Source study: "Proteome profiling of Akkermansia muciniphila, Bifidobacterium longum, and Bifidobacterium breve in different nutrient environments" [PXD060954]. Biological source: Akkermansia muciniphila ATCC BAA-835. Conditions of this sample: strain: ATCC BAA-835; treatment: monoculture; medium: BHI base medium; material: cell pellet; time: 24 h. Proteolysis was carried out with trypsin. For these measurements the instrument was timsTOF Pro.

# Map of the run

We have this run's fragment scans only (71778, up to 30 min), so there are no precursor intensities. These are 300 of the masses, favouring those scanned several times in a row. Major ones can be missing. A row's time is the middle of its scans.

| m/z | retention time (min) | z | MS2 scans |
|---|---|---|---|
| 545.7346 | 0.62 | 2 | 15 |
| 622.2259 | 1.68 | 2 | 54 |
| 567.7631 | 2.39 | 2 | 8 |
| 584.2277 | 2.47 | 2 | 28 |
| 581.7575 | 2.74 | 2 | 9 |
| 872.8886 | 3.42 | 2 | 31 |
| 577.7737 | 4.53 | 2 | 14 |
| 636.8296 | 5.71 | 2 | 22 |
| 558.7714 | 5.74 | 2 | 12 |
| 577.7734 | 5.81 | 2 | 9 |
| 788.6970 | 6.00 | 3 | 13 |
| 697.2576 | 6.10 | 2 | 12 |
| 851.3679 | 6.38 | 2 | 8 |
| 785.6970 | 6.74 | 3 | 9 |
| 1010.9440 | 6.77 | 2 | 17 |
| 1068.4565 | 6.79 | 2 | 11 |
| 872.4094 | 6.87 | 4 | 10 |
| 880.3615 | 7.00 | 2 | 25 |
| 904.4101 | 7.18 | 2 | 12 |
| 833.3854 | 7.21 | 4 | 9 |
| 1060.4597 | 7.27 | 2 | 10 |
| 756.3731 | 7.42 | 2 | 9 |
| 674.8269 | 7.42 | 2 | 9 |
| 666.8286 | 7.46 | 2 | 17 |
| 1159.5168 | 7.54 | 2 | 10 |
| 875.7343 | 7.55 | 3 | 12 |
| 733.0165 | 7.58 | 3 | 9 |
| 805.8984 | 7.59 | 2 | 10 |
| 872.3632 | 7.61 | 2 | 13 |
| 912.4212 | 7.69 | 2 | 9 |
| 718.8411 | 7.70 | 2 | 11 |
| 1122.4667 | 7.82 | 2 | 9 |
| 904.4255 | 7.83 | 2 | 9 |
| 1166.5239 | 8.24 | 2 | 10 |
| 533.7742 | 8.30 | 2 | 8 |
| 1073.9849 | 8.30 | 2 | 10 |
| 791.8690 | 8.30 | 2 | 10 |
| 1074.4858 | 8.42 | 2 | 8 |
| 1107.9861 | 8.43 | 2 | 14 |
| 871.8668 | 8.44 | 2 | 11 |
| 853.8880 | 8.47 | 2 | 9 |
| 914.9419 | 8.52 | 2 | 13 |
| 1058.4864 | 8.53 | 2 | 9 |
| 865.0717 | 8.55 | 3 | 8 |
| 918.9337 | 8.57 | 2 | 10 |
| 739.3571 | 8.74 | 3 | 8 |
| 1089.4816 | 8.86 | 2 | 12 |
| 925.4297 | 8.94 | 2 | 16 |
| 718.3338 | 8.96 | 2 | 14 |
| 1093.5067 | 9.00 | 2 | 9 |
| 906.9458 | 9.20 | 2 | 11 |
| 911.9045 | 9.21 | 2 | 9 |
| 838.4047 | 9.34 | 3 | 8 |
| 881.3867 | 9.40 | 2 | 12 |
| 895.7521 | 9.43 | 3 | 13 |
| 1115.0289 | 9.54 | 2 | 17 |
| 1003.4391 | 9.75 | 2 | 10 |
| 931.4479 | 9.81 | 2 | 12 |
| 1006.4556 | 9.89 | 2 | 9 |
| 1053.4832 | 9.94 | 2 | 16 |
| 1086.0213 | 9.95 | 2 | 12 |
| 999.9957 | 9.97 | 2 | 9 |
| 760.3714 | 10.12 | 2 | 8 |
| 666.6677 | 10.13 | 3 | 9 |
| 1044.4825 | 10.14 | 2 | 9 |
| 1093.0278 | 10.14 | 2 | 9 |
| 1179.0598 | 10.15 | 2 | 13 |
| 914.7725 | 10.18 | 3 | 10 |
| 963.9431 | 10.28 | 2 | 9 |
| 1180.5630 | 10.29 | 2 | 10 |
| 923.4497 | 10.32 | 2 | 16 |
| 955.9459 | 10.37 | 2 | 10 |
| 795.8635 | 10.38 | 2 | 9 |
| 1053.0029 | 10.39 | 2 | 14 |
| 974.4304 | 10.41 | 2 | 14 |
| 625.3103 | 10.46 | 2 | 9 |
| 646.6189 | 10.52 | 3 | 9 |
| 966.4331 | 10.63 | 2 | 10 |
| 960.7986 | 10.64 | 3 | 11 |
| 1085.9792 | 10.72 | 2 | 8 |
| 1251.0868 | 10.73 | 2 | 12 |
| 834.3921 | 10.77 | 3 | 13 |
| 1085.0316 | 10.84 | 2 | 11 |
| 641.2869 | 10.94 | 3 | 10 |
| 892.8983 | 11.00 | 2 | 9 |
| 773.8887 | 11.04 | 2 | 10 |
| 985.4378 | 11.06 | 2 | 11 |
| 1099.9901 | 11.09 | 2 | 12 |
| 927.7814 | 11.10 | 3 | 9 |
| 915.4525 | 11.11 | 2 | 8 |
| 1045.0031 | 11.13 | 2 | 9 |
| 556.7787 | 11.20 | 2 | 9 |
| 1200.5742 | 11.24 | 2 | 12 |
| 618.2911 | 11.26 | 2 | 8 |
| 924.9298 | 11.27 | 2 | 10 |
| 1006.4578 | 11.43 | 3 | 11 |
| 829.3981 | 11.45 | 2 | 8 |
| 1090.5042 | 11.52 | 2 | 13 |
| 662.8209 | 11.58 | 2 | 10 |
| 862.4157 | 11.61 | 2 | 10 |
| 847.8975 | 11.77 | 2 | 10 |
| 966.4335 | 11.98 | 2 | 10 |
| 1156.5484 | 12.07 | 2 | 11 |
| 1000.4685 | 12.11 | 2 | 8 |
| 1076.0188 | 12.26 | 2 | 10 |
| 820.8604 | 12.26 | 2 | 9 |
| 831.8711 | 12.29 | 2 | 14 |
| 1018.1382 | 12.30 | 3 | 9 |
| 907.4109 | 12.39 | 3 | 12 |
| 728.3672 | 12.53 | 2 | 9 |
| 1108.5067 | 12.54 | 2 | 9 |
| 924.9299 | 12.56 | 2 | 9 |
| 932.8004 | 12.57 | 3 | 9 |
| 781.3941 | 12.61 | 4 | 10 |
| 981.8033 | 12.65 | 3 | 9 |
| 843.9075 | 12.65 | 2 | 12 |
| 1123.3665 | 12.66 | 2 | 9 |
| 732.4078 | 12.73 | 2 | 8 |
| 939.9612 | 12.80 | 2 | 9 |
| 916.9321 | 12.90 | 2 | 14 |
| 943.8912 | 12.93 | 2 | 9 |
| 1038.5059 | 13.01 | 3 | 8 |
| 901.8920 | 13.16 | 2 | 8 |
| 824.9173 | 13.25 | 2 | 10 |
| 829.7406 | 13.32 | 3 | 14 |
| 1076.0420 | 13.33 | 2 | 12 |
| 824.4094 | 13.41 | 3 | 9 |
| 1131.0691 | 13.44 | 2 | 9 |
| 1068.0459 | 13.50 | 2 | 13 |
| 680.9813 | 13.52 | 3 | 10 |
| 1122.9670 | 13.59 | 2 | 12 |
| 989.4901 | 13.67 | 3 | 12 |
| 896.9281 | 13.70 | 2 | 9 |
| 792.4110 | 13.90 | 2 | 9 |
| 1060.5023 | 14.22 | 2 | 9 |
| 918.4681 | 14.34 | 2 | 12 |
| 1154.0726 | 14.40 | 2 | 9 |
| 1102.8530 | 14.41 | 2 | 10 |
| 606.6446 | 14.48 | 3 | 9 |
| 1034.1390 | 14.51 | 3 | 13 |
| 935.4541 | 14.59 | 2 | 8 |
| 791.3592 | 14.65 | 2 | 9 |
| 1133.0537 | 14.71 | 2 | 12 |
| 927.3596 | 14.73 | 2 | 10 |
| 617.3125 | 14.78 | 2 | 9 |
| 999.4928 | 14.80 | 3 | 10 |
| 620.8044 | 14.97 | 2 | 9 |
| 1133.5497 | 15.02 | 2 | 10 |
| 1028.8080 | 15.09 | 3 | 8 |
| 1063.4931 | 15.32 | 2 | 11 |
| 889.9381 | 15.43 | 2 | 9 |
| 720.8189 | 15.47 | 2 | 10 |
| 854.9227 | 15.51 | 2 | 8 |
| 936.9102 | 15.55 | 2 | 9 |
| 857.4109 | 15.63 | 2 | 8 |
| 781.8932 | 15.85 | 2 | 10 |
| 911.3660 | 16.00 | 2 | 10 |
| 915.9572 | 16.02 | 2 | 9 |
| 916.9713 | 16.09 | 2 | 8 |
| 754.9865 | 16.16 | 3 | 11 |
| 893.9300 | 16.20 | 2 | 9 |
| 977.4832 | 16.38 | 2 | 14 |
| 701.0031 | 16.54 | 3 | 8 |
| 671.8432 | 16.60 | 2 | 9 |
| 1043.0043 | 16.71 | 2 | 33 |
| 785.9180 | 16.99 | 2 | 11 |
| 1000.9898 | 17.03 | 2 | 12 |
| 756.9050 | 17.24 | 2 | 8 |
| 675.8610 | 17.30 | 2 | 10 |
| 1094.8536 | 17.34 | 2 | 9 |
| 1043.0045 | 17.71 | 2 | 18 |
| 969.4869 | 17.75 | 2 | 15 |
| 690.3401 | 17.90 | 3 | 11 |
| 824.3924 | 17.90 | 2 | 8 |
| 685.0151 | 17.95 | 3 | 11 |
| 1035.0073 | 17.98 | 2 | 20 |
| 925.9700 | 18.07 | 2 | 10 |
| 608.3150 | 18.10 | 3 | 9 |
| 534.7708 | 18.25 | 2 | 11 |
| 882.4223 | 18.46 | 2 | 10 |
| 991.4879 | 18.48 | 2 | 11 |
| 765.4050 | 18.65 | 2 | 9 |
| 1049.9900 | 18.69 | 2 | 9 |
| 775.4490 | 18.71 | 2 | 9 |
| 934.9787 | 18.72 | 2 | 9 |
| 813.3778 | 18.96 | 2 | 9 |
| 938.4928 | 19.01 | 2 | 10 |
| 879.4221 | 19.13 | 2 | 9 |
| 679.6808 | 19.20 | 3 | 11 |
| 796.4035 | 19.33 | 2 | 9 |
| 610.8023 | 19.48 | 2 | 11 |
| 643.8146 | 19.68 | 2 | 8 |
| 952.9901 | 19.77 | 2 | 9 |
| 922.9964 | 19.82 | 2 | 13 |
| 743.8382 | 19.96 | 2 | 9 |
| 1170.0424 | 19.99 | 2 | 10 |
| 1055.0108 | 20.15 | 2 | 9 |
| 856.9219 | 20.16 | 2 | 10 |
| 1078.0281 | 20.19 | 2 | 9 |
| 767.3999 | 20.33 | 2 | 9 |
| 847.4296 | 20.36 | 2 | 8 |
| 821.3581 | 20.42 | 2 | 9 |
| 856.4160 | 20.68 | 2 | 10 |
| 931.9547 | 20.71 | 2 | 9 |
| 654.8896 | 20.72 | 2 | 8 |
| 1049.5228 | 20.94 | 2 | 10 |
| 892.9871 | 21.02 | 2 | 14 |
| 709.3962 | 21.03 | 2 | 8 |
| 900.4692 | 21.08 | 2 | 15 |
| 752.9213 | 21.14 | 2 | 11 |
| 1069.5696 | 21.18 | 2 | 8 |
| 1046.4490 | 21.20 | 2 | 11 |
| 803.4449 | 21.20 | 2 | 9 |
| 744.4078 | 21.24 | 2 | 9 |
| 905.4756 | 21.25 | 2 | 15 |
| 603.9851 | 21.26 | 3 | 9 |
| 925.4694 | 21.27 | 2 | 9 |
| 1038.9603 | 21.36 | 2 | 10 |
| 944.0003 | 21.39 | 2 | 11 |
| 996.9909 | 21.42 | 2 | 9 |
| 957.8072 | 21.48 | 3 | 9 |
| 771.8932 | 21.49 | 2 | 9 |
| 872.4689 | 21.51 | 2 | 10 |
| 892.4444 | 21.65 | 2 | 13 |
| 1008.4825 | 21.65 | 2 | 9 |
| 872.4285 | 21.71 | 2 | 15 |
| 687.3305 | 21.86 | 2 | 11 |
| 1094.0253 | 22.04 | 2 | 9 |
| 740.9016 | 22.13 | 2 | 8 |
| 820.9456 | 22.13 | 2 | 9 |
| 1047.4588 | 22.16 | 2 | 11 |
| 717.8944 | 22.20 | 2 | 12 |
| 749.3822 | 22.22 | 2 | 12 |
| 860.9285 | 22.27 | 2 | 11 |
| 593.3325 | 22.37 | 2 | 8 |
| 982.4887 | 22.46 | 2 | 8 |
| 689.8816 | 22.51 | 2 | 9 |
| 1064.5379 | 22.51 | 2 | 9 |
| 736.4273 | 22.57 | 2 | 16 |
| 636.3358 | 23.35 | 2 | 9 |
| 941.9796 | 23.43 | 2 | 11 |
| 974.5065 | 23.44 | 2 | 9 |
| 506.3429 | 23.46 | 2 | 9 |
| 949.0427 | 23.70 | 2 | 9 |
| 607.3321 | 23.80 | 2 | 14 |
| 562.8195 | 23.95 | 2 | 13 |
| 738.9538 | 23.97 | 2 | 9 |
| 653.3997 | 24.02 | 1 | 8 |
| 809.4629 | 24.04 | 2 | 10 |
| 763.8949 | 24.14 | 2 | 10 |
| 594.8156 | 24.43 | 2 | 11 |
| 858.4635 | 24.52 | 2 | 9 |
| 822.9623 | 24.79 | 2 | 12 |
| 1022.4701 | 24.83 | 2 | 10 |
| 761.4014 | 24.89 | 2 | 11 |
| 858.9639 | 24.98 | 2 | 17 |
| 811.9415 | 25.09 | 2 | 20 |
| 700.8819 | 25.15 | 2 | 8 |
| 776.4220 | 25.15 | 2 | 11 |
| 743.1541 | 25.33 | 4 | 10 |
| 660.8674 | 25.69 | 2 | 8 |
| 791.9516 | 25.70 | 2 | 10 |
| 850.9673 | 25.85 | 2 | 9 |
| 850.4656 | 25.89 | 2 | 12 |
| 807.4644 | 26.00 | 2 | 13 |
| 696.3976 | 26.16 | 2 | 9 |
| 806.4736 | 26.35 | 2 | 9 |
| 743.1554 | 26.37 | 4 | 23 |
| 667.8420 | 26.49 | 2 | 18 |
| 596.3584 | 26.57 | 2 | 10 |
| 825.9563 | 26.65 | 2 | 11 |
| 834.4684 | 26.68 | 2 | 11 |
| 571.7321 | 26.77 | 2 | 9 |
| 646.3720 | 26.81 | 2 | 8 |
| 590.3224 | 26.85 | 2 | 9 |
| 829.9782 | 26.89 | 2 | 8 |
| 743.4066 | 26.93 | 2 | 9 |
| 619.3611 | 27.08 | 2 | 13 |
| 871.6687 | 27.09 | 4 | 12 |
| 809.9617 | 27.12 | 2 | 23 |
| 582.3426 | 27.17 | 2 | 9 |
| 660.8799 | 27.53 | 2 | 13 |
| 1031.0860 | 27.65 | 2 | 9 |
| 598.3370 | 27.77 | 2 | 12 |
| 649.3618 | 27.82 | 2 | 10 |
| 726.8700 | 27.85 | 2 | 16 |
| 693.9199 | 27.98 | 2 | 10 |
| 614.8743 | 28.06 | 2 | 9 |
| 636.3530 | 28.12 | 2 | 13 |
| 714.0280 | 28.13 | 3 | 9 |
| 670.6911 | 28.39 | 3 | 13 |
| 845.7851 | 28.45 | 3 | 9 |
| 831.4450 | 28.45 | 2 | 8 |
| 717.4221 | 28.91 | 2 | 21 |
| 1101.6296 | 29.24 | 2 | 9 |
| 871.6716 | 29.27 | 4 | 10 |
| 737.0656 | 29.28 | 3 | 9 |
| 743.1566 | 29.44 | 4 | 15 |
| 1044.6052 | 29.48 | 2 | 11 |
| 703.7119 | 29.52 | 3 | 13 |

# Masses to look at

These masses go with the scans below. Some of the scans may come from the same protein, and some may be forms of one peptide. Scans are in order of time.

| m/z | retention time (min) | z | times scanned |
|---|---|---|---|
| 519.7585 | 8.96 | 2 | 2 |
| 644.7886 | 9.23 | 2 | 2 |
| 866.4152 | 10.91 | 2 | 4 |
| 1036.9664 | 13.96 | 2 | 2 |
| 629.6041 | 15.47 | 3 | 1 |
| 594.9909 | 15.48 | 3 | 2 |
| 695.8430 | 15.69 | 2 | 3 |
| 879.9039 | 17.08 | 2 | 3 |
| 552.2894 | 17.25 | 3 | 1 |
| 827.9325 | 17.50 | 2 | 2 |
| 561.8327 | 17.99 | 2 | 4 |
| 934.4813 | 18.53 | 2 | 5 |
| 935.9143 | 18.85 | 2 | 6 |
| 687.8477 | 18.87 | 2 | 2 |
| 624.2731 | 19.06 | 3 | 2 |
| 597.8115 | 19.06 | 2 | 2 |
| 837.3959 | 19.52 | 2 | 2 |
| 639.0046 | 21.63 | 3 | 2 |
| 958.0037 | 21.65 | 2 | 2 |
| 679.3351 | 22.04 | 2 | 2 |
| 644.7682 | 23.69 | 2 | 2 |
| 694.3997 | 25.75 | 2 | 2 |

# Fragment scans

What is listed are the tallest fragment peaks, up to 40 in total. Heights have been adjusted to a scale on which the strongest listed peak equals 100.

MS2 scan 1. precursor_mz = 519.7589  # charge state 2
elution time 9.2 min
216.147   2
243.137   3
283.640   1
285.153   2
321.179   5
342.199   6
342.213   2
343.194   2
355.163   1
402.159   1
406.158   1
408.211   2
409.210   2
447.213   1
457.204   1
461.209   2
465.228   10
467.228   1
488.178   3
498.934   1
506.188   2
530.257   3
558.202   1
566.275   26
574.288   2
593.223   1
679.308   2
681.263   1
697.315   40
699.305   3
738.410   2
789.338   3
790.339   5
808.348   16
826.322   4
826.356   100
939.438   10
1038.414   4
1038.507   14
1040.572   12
Top candidate: VIEMTGSSSK, 99%
From: UDP-glucuronate decarboxylase (Amuc_1726, B2UMI8)
Matched peaks: 321.179 is y3, 408.211 is y4, 465.228 is y5, 566.275 is y6, 283.640 is y6^2, 697.315 is y7, 826.356 is y8, 939.438 is y9, 342.199 is b3, 574.288 is b5, 447.213 is y5-H2O, 679.308 is y7-H2O, 808.348 is y8-H2O, 1038.507 is prec

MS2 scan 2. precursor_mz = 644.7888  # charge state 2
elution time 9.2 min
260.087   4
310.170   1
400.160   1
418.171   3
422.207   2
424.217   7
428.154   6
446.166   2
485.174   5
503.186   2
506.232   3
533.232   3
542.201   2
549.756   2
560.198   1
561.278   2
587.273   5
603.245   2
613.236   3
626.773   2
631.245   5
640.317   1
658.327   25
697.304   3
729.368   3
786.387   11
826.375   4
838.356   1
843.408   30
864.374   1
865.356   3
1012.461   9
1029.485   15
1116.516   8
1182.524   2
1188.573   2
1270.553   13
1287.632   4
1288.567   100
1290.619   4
Top candidate: DGSWGGAPHNYK, 99%
From: Terpene cyclase/mutase family protein (Amuc_1124, B2UR65)
Matched peaks: 424.217 is y3, 561.278 is y4, 658.327 is y5, 729.368 is y6, 786.387 is y7, 843.408 is y8, 422.207 is y8^2, 1029.485 is y9, 1116.516 is y10, 587.273 is y11^2, 260.087 is b3, 446.166 is b4, 503.186 is b5, 631.245 is b7, 865.356 is b9, 826.375 is y8-NH3, 1012.461 is y9-NH3, 549.756 is y10-H2O^2, 428.154 is b4-H2O, 485.174 is b5-H2O, 542.201 is b6-H2O, 613.236 is b7-H2O, 418.171 is a4, 1288.567 is prec

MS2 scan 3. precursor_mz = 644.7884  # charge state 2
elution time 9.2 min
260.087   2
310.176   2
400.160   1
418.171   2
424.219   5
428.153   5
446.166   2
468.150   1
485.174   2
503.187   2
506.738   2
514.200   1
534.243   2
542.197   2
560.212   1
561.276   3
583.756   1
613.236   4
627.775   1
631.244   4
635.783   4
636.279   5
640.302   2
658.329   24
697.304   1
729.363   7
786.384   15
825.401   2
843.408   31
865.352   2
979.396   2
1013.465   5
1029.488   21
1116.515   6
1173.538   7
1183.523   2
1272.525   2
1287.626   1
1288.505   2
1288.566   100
Same precursor as scan 2 and at about the same time. The peaks in common include scan 2's y3, y4, y5, y6, y7, y8, y9 and y10.
Top candidate: DGSWGGAPHNYK, 99%
From: Terpene cyclase/mutase family protein (Amuc_1124, B2UR65)
Matched peaks: 310.176 is y2, 424.219 is y3, 561.276 is y4, 658.329 is y5, 729.363 is y6, 786.384 is y7, 843.408 is y8, 1029.488 is y9, 1116.515 is y10, 1173.538 is y11, 260.087 is b3, 446.166 is b4, 503.187 is b5, 560.212 is b6, 631.244 is b7, 865.352 is b9, 979.396 is b10, 506.738 is y9-NH3^2, 428.153 is b4-H2O, 485.174 is b5-H2O, 542.197 is b6-H2O, 613.236 is b7-H2O, 418.171 is a4, 635.783 is prec-H2O^2, 636.279 is prec-NH3^2, 1288.566 is prec

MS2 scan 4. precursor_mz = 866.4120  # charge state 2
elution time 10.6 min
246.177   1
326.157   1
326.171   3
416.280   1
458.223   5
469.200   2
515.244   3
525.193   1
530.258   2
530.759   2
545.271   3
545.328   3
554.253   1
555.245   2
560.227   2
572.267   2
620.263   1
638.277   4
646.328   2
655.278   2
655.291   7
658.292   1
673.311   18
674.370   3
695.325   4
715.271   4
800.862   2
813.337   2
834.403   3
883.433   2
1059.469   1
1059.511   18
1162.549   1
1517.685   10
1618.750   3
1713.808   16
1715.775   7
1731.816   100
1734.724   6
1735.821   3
Top candidate: ITENGGTPQC[+57.0215]EEAVVK, 99%
From: Terpene cyclase/mutase family protein (Amuc_1124, B2UR65)
Matched peaks: 246.177 is y2, 416.280 is y4, 545.328 is y5, 674.370 is y6, 834.403 is y7, 1059.511 is y9, 530.258 is y9^2, 1517.685 is y14, 458.223 is b4, 515.244 is b5, 572.267 is b6, 673.311 is b7, 800.862 is y15-H2O^2, 326.171 is b3-H2O, 554.253 is b6-H2O, 555.245 is b6-NH3, 1731.816 is prec, 715.271 is internal-PQC[+57.0215]EEA, 530.759 is y9^2 13C

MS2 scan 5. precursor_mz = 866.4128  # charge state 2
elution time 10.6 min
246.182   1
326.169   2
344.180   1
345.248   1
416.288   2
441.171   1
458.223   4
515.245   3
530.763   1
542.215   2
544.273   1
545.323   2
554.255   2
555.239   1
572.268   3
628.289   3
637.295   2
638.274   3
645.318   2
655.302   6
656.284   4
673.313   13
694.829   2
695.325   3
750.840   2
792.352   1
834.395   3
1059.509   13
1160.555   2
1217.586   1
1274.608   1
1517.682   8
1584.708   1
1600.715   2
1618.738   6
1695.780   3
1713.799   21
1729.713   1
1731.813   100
The same precursor as scan 4 and at about the same time. Recurring here: that scan's b6, b7, y2, y4, y5, y7, y9 and y14.
Top candidate: ITENGGTPQC[+57.0215]EEAVVK, 99%
From: Terpene cyclase/mutase family protein (Amuc_1124, B2UR65)
Matched peaks: 246.182 is y2, 345.248 is y3, 416.288 is y4, 545.323 is y5, 834.395 is y7, 1059.509 is y9, 1160.555 is y10, 1217.586 is y11, 1274.608 is y12, 694.829 is y13^2, 1517.682 is y14, 1618.738 is y15, 344.180 is b3, 458.223 is b4, 515.245 is b5, 572.268 is b6, 673.313 is b7, 750.840 is y14-NH3^2, 1600.715 is y15-H2O, 326.169 is b3-H2O, 554.255 is b6-H2O, 555.239 is b6-NH3, 655.302 is b7-H2O, 656.284 is b7-NH3, 544.273 is a6, 645.318 is a7, 1731.813 is prec, 695.325 is y13^2 13C

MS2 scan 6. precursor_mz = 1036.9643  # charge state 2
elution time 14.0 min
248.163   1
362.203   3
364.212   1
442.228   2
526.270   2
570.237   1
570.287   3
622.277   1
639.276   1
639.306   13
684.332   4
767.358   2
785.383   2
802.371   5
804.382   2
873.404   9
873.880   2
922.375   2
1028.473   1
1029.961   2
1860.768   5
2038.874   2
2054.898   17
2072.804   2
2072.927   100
Top candidate: IVDNQNTDGGWAYNYNTK, 99%
From: Terpene cyclase/mutase family protein (Amuc_1124, B2UR65)
Matched peaks: 248.163 is y2, 362.203 is y3, 639.306 is y5, 802.371 is y6, 873.404 is y7, 1860.768 is y16, 442.228 is b4, 570.287 is b5, 684.332 is b6, 785.383 is b7, 622.277 is y5-NH3, 922.375 is y16-NH3^2, 767.358 is b7-H2O, 1028.473 is prec-NH3^2, 2072.927 is prec

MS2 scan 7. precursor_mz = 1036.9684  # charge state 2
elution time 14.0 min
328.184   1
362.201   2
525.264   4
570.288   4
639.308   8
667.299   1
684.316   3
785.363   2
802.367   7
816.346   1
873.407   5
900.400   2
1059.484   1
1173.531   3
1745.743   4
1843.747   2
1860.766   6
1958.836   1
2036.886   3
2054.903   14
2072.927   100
The same precursor as scan 6 and at about the same time. Recurring here: that scan's b5, y3, y5, y6, y7 and y16.
Top candidate: IVDNQNTDGGWAYNYNTK, 99%
From: Terpene cyclase/mutase family protein (Amuc_1124, B2UR65)
Matched peaks: 362.201 is y3, 525.264 is y4, 639.308 is y5, 802.367 is y6, 873.407 is y7, 1059.484 is y8, 1173.531 is y10, 816.346 is y14^2, 1745.743 is y15, 1860.766 is y16, 328.184 is b3, 570.288 is b5, 900.400 is b8, 1843.747 is y16-NH3, 667.299 is b6-NH3, 2072.927 is prec

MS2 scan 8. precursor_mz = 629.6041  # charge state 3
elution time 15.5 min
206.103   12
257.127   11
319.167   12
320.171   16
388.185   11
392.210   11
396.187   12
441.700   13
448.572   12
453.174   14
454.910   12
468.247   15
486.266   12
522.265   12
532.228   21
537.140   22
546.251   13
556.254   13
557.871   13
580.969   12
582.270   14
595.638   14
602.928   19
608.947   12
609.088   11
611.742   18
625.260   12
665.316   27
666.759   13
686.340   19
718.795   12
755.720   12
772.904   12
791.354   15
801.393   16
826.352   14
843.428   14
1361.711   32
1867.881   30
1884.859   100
Top candidate: EGHEVIC[+57.0215]M[+15.9949]DNFFTGSK, 90%
From: UDP-glucuronate decarboxylase (Amuc_1726, B2UMI8)
Matched peaks: 392.210 is y4, 686.340 is y6, 611.742 is y10^2, 453.174 is b4, 665.316 is b6

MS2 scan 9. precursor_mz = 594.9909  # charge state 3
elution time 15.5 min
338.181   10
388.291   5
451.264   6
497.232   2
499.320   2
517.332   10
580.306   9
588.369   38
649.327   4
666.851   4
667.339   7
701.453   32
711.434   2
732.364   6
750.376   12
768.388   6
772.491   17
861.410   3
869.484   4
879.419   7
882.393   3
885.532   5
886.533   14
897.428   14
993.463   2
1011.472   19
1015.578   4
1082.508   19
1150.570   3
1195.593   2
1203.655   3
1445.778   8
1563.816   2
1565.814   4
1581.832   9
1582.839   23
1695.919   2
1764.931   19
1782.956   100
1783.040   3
Top candidate: SLHIESTENALAELKK, 99%
From: Terpene cyclase/mutase family protein (Amuc_1124, B2UR65)
Matched peaks: 388.291 is y3, 517.332 is y4, 588.369 is y5, 701.453 is y6, 772.491 is y7, 886.533 is y8, 1015.578 is y9, 1203.655 is y11, 666.851 is y12^2, 1445.778 is y13, 1582.839 is y14, 1695.919 is y15, 338.181 is b3, 451.264 is b4, 580.306 is b5, 667.339 is b6, 768.388 is b7, 897.428 is b8, 1011.472 is b9, 1082.508 is b10, 1195.593 is b11, 499.320 is y4-H2O, 1565.814 is y14-NH3, 649.327 is b6-H2O, 750.376 is b7-H2O, 879.419 is b8-H2O, 993.463 is b9-H2O, 497.232 is b9-H2O^2, 1782.956 is prec

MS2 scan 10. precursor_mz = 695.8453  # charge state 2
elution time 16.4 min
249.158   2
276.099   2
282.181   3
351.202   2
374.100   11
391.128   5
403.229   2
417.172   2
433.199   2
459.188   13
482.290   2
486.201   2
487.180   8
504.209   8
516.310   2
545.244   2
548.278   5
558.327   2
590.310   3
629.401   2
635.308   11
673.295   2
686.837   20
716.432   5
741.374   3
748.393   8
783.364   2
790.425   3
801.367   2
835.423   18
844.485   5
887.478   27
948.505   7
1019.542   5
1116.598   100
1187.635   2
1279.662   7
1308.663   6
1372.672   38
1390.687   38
Top candidate: QM[+15.9949]DIPSISNLEK, 90%
From: Terpene cyclase/mutase family protein (Amuc_1124, B2UR65)
Matched peaks: 590.310 is y5, 790.425 is y7, 887.478 is y8, 276.099 is b2, 391.128 is b3, 504.209 is b4, 374.100 is b3-NH3, 486.201 is b4-H2O, 487.180 is b4-NH3, 783.364 is b7-H2O, 686.837 is prec-H2O^2, 1390.687 is prec
Probable second peptide in the scan: MAVDQQSLIIDR, 2+, precursor 694.86. Ions: 403.229 is y3, 516.310 is y4, 673.295 is b6, 844.485 is y7

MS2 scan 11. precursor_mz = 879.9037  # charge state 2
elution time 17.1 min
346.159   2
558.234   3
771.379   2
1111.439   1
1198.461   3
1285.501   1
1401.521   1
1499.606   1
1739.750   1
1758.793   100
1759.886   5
Top candidate: C[+57.0215]GKPDGLFTYMQEGR, 60%
From: Terpene cyclase/mutase family protein (Amuc_1124, B2UR65), if the peptide is right
Matched peaks: 771.379 is y13^2, 346.159 is b3, 558.234 is b5, 1758.793 is prec

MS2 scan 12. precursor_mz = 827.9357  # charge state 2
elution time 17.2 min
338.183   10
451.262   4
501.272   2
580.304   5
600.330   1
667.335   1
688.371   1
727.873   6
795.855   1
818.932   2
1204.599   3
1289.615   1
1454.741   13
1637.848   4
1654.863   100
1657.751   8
Relative to scan 9, this peptide measures about 128.09 Da lighter. Recurring here: that scan's b3, b4, b5 and b6. Moved by the same mass: that scan's y14 to 1454.741 (y13 here).
Top candidate: SLHIESTENALAELK, 90%
From: Terpene cyclase/mutase family protein (Amuc_1124, B2UR65)
Matched peaks: 1204.599 is y11, 1454.741 is y13, 727.873 is y13^2, 338.183 is b3, 451.262 is b4, 580.304 is b5, 667.335 is b6, 818.932 is prec-H2O^2, 1654.863 is prec

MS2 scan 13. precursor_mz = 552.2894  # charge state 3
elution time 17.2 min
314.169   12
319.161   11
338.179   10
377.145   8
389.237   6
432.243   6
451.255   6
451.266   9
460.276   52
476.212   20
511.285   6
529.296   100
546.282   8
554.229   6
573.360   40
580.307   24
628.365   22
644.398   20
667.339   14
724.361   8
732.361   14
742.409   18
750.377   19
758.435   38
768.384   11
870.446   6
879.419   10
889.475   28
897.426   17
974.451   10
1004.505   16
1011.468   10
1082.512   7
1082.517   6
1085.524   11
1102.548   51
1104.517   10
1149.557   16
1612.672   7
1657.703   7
The same neutral mass as scan 12, in a different charge state and at about the same time. Recurring here: that scan's b3, b4, b5 and b6.
Top candidate: SLHIESTENALAELK, 99%
From: Terpene cyclase/mutase family protein (Amuc_1124, B2UR65)
Matched peaks: 389.237 is y3, 460.276 is y4, 573.360 is y5, 644.398 is y6, 758.435 is y7, 338.179 is b3, 451.266 is b4, 580.307 is b5, 667.339 is b6, 768.384 is b7, 897.426 is b8, 1011.468 is b9, 1082.512 is b10, 870.446 is y8-NH3, 750.377 is b7-H2O, 879.419 is b8-H2O, 546.282 is prec-H2O^3, 314.169 is internal-LAE

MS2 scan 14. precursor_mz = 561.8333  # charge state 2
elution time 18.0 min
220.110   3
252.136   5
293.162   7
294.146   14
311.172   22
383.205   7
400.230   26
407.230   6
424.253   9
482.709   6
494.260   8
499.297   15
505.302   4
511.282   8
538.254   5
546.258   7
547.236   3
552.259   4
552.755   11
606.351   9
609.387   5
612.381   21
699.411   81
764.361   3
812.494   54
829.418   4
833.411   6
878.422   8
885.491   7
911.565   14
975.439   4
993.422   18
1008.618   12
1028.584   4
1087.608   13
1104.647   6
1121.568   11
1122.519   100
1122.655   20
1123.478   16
Top candidate: NPVLSLVPQR, 99%
From: Terpene cyclase/mutase family protein (Amuc_1124, B2UR65)
Matched peaks: 400.230 is y3, 499.297 is y4, 612.381 is y5, 699.411 is y6, 812.494 is y7, 911.565 is y8, 1008.618 is y9, 311.172 is b3, 424.253 is b4, 511.282 is b5, 383.205 is y3-NH3, 293.162 is b3-H2O, 294.146 is b3-NH3, 407.230 is b4-NH3, 494.260 is b5-NH3, 606.351 is b6-H2O, 1122.655 is prec

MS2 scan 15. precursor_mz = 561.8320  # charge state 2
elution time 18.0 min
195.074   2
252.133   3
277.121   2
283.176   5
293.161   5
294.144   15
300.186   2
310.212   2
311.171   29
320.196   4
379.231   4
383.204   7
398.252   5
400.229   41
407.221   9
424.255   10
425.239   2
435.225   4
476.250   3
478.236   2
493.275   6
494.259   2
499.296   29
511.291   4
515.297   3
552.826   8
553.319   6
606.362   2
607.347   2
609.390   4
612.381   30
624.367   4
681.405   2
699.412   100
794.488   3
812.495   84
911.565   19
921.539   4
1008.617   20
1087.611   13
The same precursor as scan 14 and at about the same time. Shared peaks include scan 14's b5, y3, y4, y5, y6, y7, y8 and y9.
Top candidate: NPVLSLVPQR, 99%
From: Terpene cyclase/mutase family protein (Amuc_1124, B2UR65)
Matched peaks: 400.229 is y3, 499.296 is y4, 612.381 is y5, 699.412 is y6, 812.495 is y7, 911.565 is y8, 1008.617 is y9, 311.171 is b3, 424.255 is b4, 511.291 is b5, 624.367 is b6, 383.204 is y3-NH3, 681.405 is y6-H2O, 794.488 is y7-H2O, 195.074 is b2-NH3, 293.161 is b3-H2O, 294.144 is b3-NH3, 493.275 is b5-H2O, 494.259 is b5-NH3, 606.362 is b6-H2O, 607.347 is b6-NH3, 283.176 is a3, 552.826 is prec-H2O^2, 553.319 is prec-NH3^2, 310.212 is internal-PVL

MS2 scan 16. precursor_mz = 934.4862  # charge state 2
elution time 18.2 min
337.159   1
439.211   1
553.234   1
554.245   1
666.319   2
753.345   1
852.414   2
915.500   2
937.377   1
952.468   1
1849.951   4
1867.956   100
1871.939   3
Top candidate: AGAHTDLSVTGWNVQALK, 90%
From: Terpene cyclase/mutase family protein (Amuc_1124, B2UR65)
Matched peaks: 915.500 is y8, 337.159 is b4, 553.234 is b6, 666.319 is b7, 753.345 is b8, 852.414 is b9, 1867.956 is prec

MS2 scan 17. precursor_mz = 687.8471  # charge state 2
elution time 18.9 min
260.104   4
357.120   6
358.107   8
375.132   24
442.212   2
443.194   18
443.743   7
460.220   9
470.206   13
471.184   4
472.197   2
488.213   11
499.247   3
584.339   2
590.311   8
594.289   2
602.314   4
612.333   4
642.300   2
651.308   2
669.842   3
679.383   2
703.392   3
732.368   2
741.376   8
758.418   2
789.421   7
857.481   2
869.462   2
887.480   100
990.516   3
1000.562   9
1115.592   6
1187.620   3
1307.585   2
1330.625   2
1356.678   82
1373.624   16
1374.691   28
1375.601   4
Against scan 10, the neutral mass is about 16.00 Da lighter. Shared peaks include scan 10's y5 and y8. Shifted by that mass: scan 10's b2 to 260.104, b3 to 375.132, b4 to 488.213.
Top candidate: QMDIPSISNLEK, 90%
From: Terpene cyclase/mutase family protein (Amuc_1124, B2UR65)
Matched peaks: 590.311 is y5, 703.392 is y6, 887.480 is y8, 1000.562 is y9, 1115.592 is y10, 260.104 is b2, 375.132 is b3, 488.213 is b4, 869.462 is y8-H2O, 357.120 is b3-H2O, 358.107 is b3-NH3, 470.206 is b4-H2O, 471.184 is b4-NH3, 460.220 is a4, 1374.691 is prec, 499.247 is internal-PSISN, 612.333 is internal-PSISNL

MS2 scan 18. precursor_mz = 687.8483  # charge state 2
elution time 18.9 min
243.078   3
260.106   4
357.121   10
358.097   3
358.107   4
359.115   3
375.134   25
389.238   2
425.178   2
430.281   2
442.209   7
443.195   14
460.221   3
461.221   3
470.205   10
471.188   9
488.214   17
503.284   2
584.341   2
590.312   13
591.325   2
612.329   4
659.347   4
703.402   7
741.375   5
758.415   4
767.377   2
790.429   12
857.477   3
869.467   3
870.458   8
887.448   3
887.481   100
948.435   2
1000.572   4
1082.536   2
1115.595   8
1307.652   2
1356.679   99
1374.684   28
Same precursor as scan 17 and at about the same time. Recurring here: scan 17's b2, b3, b4, y5, y6, y8, y9 and y10.
Top candidate: QMDIPSISNLEK, 99%
From: Terpene cyclase/mutase family protein (Amuc_1124, B2UR65)
Matched peaks: 389.238 is y3, 503.284 is y4, 590.312 is y5, 703.402 is y6, 790.429 is y7, 887.481 is y8, 1000.572 is y9, 1115.595 is y10, 260.106 is b2, 375.134 is b3, 488.214 is b4, 869.467 is y8-H2O, 870.458 is y8-NH3, 243.078 is b2-NH3, 357.121 is b3-H2O, 358.107 is b3-NH3, 470.205 is b4-H2O, 471.188 is b4-NH3, 767.377 is b7-H2O, 460.221 is a4, 1374.684 is prec

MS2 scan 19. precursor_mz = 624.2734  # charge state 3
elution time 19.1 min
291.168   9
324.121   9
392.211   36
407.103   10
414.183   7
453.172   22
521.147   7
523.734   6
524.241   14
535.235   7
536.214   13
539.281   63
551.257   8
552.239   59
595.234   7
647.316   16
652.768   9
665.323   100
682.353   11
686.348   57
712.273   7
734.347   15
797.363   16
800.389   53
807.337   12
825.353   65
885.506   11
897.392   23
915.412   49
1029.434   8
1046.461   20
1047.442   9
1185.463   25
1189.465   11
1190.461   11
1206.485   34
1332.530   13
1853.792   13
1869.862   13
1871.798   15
Compared with scan 8, this peptide measures about 15.99 Da lighter. The peaks in common include that scan's b4, b6, y4 and y6.
Top candidate: EGHEVIC[+57.0215]MDNFFTGSK, 99%
From: UDP-glucuronate decarboxylase (Amuc_1726, B2UMI8)
Matched peaks: 291.168 is y3, 392.211 is y4, 539.281 is y5, 686.348 is y6, 800.389 is y7, 915.412 is y8, 1046.461 is y9, 523.734 is y9^2, 1206.485 is y10, 453.172 is b4, 552.239 is b5, 665.323 is b6, 825.353 is b7, 536.214 is b9^2, 1185.463 is b10, 1332.530 is b11, 1029.434 is y9-NH3, 1189.465 is y10-NH3, 595.234 is y10-NH3^2, 647.316 is b6-H2O, 807.337 is b7-H2O, 524.241 is a5, 797.363 is a7, 407.103 is internal-C[+57.0215]MD, 521.147 is internal-C[+57.0215]MDN, 1190.461 is y10-NH3 13C

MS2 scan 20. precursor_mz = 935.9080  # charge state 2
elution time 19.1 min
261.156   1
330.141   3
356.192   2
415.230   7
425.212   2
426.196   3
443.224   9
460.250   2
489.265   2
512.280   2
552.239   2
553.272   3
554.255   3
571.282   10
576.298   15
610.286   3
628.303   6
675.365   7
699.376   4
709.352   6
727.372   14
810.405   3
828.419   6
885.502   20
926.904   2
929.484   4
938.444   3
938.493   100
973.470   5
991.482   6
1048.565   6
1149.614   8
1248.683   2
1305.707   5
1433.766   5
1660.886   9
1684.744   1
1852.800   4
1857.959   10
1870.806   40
Top candidate: EGHEVIC[+57.0215]MDNFFTGSK, 60%
From: UDP-glucuronate decarboxylase (Amuc_1726, B2UMI8), if the peptide is right
Matched peaks: 1684.744 is y14, 552.239 is b5, 926.904 is prec-H2O^2, 1870.806 is prec

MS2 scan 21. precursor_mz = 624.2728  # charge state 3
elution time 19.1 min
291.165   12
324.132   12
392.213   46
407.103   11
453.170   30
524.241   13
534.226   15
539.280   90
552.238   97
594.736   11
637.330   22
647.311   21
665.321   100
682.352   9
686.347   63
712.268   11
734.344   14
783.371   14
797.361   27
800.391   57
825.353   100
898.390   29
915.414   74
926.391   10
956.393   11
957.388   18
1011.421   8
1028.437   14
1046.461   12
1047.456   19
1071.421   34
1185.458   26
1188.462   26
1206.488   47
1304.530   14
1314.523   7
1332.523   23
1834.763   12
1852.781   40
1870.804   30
Same precursor as scan 19 and at about the same time. Recurring here: that scan's y3, y4, y5, y6, y7, y8, y9 and y10.
Top candidate: EGHEVIC[+57.0215]MDNFFTGSK, 99%
From: UDP-glucuronate decarboxylase (Amuc_1726, B2UMI8)
Matched peaks: 291.165 is y3, 392.213 is y4, 539.280 is y5, 686.347 is y6, 800.391 is y7, 915.414 is y8, 1046.461 is y9, 1206.488 is y10, 324.132 is b3, 453.170 is b4, 552.238 is b5, 665.321 is b6, 825.353 is b7, 956.393 is b8, 1071.421 is b9, 1185.458 is b10, 1332.523 is b11, 783.371 is y7-NH3, 898.390 is y8-NH3, 1028.437 is y9-H2O, 594.736 is y10-H2O^2, 534.226 is b5-H2O, 647.311 is b6-H2O, 1314.523 is b11-H2O, 524.241 is a5, 637.330 is a6, 797.361 is a7, 1304.530 is a11, 1870.804 is prec, 407.103 is internal-C[+57.0215]MD

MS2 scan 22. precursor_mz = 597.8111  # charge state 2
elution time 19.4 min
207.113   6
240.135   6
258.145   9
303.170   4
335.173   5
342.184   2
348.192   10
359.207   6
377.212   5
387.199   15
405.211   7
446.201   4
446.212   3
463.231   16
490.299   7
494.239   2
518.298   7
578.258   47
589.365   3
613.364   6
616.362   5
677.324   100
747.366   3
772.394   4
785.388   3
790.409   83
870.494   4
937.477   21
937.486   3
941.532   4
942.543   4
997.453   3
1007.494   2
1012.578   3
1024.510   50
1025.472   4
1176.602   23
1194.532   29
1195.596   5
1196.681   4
Top candidate: GISFLVDQGMK, 99%
From: Terpene cyclase/mutase family protein (Amuc_1124, B2UR65)
Matched peaks: 335.173 is y3, 463.231 is y4, 578.258 is y5, 677.324 is y6, 790.409 is y7, 937.486 is y8, 1024.510 is y9, 258.145 is b3, 405.211 is b4, 518.298 is b5, 772.394 is y7-H2O, 1007.494 is y9-NH3, 240.135 is b3-H2O, 387.199 is b4-H2O, 490.299 is a5, 348.192 is internal-ISF

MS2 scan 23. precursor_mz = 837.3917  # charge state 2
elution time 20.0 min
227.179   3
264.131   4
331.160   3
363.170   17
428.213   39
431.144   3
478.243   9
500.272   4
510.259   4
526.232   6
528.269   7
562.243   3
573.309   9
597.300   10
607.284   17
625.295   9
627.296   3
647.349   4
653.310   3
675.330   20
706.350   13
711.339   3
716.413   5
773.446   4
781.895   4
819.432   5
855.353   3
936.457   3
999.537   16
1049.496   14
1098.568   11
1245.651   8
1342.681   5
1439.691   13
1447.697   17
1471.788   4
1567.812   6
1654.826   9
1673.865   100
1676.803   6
Top candidate: SFQYVDDLVEGM[+15.9949]VR, 99%
From: UDP-glucuronate decarboxylase (Amuc_1726, B2UMI8)
Matched peaks: 478.243 is y4, 607.284 is y5, 706.350 is y6, 819.432 is y7, 1049.496 is y9, 1439.691 is y12, 363.170 is b3, 526.232 is b4, 625.295 is b5, 855.353 is b7, 711.339 is y12-H2O^2, 597.300 is a5
Probable second peptide in the scan: LLEGDFPEGTEIVVR, 2+, precursor 837.44. Ions: 528.269 is b5, 675.330 is b6, 773.446 is y7, 1447.697 is y13

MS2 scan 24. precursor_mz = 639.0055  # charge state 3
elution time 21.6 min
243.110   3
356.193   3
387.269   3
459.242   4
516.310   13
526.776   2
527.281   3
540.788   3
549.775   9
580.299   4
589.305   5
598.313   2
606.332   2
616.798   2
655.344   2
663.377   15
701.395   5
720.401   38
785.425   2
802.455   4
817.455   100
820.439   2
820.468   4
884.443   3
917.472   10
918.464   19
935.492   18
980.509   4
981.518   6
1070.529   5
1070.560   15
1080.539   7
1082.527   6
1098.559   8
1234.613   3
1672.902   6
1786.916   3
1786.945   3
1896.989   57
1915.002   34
Top candidate: QNILHLTDYPGFEVIR, 99%
From: UDP-glucuronate decarboxylase (Amuc_1726, B2UMI8)
Matched peaks: 387.269 is y3, 516.310 is y4, 663.377 is y5, 720.401 is y6, 817.455 is y7, 980.509 is y8, 655.344 is y11^2, 1672.902 is y14, 1786.945 is y15, 243.110 is b2, 356.193 is b3, 606.332 is b5, 820.468 is b7, 935.492 is b8, 1098.559 is b9, 549.775 is b9^2, 598.313 is b10^2, 589.305 is b5-NH3, 802.455 is b7-H2O, 917.472 is b8-H2O, 918.464 is b8-NH3, 459.242 is b8-H2O^2, 1080.539 is b9-H2O, 540.788 is b9-H2O^2, 1234.613 is b11-H2O, 1070.560 is a9, 1915.002 is prec

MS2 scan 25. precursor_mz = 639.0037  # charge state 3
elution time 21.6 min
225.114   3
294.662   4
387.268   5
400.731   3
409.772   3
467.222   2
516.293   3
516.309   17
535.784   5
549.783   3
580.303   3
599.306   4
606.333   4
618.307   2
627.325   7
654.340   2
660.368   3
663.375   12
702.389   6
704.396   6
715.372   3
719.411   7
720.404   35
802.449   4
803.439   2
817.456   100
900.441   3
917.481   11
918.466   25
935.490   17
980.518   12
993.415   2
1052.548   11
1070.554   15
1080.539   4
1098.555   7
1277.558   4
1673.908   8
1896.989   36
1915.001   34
The same precursor as scan 24 and at about the same time. The peaks in common include that scan's b9, b9^2, y3, y4, y5, y6, y7 and y8.
Top candidate: QNILHLTDYPGFEVIR, 99%
From: UDP-glucuronate decarboxylase (Amuc_1726, B2UMI8)
Matched peaks: 387.268 is y3, 516.309 is y4, 663.375 is y5, 720.404 is y6, 817.456 is y7, 980.518 is y8, 606.333 is b5, 719.411 is b6, 935.490 is b8, 1098.555 is b9, 549.783 is b9^2, 715.372 is y12-NH3^2, 294.662 is b5-H2O^2, 702.389 is b6-NH3, 802.449 is b7-H2O, 803.439 is b7-NH3, 917.481 is b8-H2O, 918.466 is b8-NH3, 1080.539 is b9-H2O, 618.307 is b11-NH3^2, 1070.554 is a9, 1915.001 is prec, 467.222 is internal-HLTD

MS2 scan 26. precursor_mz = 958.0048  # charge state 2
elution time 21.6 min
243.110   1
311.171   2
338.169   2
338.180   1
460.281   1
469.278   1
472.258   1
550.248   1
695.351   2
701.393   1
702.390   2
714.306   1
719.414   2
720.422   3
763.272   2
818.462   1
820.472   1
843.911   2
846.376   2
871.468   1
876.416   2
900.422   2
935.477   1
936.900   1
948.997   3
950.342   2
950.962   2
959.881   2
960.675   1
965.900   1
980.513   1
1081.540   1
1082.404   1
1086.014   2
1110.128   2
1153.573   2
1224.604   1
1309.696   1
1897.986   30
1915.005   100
Same neutral mass as scan 24, at another charge and at about the same time. Recurring here: scan 24's b2, b7, b8 and y8.
Top candidate: QNILHLTDYPGFEVIR, 90%
From: UDP-glucuronate decarboxylase (Amuc_1726, B2UMI8)
Matched peaks: 980.513 is y8, 1309.696 is y11, 243.110 is b2, 469.278 is b4, 719.414 is b6, 820.472 is b7, 935.477 is b8, 338.180 is b3-H2O, 702.390 is b6-NH3, 1081.540 is b9-NH3, 948.997 is prec-H2O^2, 1915.005 is prec

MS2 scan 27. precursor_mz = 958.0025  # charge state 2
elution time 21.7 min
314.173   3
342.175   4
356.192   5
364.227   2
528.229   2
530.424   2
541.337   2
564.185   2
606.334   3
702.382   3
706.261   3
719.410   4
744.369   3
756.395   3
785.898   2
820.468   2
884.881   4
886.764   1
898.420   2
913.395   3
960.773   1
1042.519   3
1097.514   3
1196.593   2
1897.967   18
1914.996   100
The same neutral mass as scan 24, in a different charge state and at about the same time. Recurring here: that scan's b3, b5 and b7.
Top candidate: QNILHLTDYPGFEVIR, 90%
From: UDP-glucuronate decarboxylase (Amuc_1726, B2UMI8)
Matched peaks: 1196.593 is y10, 356.192 is b3, 606.334 is b5, 820.468 is b7, 1914.996 is prec

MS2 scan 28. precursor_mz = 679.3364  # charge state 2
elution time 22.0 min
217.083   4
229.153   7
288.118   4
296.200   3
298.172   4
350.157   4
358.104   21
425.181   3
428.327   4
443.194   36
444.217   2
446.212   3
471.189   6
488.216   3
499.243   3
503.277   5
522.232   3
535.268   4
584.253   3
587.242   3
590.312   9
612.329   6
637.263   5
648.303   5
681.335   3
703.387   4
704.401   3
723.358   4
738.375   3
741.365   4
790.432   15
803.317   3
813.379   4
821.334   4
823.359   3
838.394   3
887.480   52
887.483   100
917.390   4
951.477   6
Against scan 17, the neutral mass is about 17.02 Da lighter. The peaks in common include scan 17's y5, y6 and y8. Moved by the same mass: scan 17's b3 to 358.104, b4 to 471.189.
Top candidate: [-17.0265]-QMDIPSISNLEK, 99%
From: Terpene cyclase/mutase family protein (Amuc_1124, B2UR65)
Matched peaks: 503.277 is y4, 590.312 is y5, 703.387 is y6, 790.432 is y7, 887.483 is y8, 358.104 is b3, 471.189 is b4, 637.263 is b6-H2O, 443.194 is a4, 612.329 is internal-PSISNL

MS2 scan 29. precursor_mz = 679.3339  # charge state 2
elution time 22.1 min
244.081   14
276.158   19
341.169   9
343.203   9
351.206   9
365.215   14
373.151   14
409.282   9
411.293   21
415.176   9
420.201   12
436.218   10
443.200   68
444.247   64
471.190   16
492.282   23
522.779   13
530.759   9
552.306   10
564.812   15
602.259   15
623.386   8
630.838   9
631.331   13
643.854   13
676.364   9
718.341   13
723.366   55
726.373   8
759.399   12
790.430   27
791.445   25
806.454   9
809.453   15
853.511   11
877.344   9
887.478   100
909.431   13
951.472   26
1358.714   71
The same precursor as scan 28 and at about the same time. Shared peaks include that scan's b4, y7 and y8.
Top candidate: [-17.0265]-QMDIPSISNLEK, 90%
From: Terpene cyclase/mutase family protein (Amuc_1124, B2UR65)
Matched peaks: 276.158 is y2, 790.430 is y7, 887.478 is y8, 444.247 is y8^2, 471.190 is b4, 343.203 is y6-H2O^2, 492.282 is y9-NH3^2

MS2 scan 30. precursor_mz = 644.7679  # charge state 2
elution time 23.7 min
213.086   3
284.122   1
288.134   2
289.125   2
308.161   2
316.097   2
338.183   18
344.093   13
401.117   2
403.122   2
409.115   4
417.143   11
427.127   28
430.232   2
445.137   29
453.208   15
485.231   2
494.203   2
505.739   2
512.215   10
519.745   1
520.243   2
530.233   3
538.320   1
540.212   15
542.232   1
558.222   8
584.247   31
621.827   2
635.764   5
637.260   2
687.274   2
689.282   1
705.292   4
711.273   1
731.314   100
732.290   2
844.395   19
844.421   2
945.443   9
Top candidate: C[+39.9949]AETLFMDYR, 70%
From: UDP-glucuronate decarboxylase (Amuc_1726, B2UMI8), if the peptide is right
Matched peaks: 338.183 is y2, 453.208 is y3, 584.247 is y4, 731.314 is y5, 844.395 is y6, 945.443 is y7, 344.093 is b3, 445.137 is b4, 558.222 is b5, 705.292 is b6, 427.127 is b4-H2O, 540.212 is b5-H2O, 687.274 is b6-H2O, 316.097 is a3, 417.143 is a4, 635.764 is prec-H2O^2

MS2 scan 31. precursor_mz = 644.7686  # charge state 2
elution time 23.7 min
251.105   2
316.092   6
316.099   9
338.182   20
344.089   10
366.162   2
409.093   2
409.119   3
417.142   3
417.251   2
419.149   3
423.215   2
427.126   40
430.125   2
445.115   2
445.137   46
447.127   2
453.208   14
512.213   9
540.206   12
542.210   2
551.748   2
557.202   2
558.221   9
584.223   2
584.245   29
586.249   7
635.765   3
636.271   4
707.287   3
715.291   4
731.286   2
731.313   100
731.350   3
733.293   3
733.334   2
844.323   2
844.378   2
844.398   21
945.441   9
Top candidate: C[+39.9949]AETLFMDYR, 70%
From: UDP-glucuronate decarboxylase (Amuc_1726, B2UMI8), if the peptide is right
Matched peaks: 338.182 is y2, 453.208 is y3, 584.245 is y4, 731.313 is y5, 366.162 is y5^2, 844.398 is y6, 945.441 is y7, 344.089 is b3, 445.137 is b4, 558.221 is b5, 427.126 is b4-H2O, 540.206 is b5-H2O, 316.099 is a3, 417.142 is a4, 635.765 is prec-H2O^2, 557.202 is internal-FMDY, 636.271 is prec-H2O^2 13C

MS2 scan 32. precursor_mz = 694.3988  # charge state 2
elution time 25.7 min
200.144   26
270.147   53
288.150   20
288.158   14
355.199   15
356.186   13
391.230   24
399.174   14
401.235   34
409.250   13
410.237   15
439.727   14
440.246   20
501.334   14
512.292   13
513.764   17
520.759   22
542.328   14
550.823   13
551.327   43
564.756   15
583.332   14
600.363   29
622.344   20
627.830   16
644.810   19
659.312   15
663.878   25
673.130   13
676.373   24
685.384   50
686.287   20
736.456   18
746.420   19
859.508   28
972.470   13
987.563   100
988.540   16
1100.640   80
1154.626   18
Top candidate: TSVLGALNMLGLAK, 90%
From: UDP-glucuronate decarboxylase (Amuc_1726, B2UMI8)
Matched peaks: 501.334 is y5, 746.420 is y7, 859.508 is y8, 987.563 is y10, 1100.640 is y11, 550.823 is y11^2, 600.363 is y12^2, 288.158 is b3, 401.235 is b4, 270.147 is b3-H2O, 440.246 is b5-H2O, 685.384 is prec-H2O^2

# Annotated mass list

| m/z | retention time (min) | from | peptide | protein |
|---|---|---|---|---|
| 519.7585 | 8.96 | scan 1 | VIEMTGSSSK | UDP-glucuronate decarboxylase (B2UMI8) |
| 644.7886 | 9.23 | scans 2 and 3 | DGSWGGAPHNYK | Terpene cyclase/mutase family protein (B2UR65) |
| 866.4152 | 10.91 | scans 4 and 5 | ITENGGTPQC[+57.0215]EEAVVK | Terpene cyclase/mutase family protein (B2UR65) |
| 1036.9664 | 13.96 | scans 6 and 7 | IVDNQNTDGGWAYNYNTK | Terpene cyclase/mutase family protein (B2UR65) |
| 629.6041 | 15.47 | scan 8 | EGHEVIC[+57.0215]M[+15.9949]DNFFTGSK | UDP-glucuronate decarboxylase (B2UMI8) |
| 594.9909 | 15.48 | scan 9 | SLHIESTENALAELKK | Terpene cyclase/mutase family protein (B2UR65) |
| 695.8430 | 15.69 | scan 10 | QM[+15.9949]DIPSISNLEK | Terpene cyclase/mutase family protein (B2UR65) |
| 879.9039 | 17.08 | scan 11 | C[+57.0215]GKPDGLFTYMQEGR (uncertain) | Terpene cyclase/mutase family protein (B2UR65), if the peptide is right |
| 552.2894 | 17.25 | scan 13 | SLHIESTENALAELK | Terpene cyclase/mutase family protein (B2UR65) |
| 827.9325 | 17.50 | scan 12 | SLHIESTENALAELK | Terpene cyclase/mutase family protein (B2UR65) |
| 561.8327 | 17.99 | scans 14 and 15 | NPVLSLVPQR | Terpene cyclase/mutase family protein (B2UR65) |
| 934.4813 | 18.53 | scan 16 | AGAHTDLSVTGWNVQALK | Terpene cyclase/mutase family protein (B2UR65) |
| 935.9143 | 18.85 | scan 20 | EGHEVIC[+57.0215]MDNFFTGSK (uncertain) | UDP-glucuronate decarboxylase (B2UMI8), if the peptide is right |
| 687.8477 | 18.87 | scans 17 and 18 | QMDIPSISNLEK | Terpene cyclase/mutase family protein (B2UR65) |
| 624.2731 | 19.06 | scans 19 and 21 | EGHEVIC[+57.0215]MDNFFTGSK | UDP-glucuronate decarboxylase (B2UMI8) |
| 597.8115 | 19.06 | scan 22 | GISFLVDQGMK | Terpene cyclase/mutase family protein (B2UR65) |
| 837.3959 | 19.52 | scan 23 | SFQYVDDLVEGM[+15.9949]VR | UDP-glucuronate decarboxylase (B2UMI8) |
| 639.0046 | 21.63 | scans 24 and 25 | QNILHLTDYPGFEVIR | UDP-glucuronate decarboxylase (B2UMI8) |
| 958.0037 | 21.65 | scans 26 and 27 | QNILHLTDYPGFEVIR | UDP-glucuronate decarboxylase (B2UMI8) |
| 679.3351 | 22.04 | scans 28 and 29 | [-17.0265]-QMDIPSISNLEK | Terpene cyclase/mutase family protein (B2UR65) |
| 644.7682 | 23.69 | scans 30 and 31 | C[+39.9949]AETLFMDYR (uncertain) | UDP-glucuronate decarboxylase (B2UMI8), if the peptide is right |
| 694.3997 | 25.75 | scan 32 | TSVLGALNMLGLAK | UDP-glucuronate decarboxylase (B2UMI8) |

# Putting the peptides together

- Scans 1, 8, 19, 21, 23, 24, 25, 26, 27 and 32: 5 peptides of UDP-glucuronate decarboxylase (Amuc_1726, B2UMI8). These scans cover residues 25-56, 92-105, 212-225 and 253-262 of its 310 residues. Scans 20, 30 and 31 may belong here too.
- Scans 2, 3, 4, 5, 6, 7, 9, 10, 12, 13, 14, 15, 16, 17, 18, 22, 28 and 29: 9 peptides of Terpene cyclase/mutase family protein (Amuc_1124, B2UR65). These scans cover residues 2-17, 156-171, 183-194, 224-244, 267-278 and 287-322 of its 507 residues. Scan 11 may belong here too.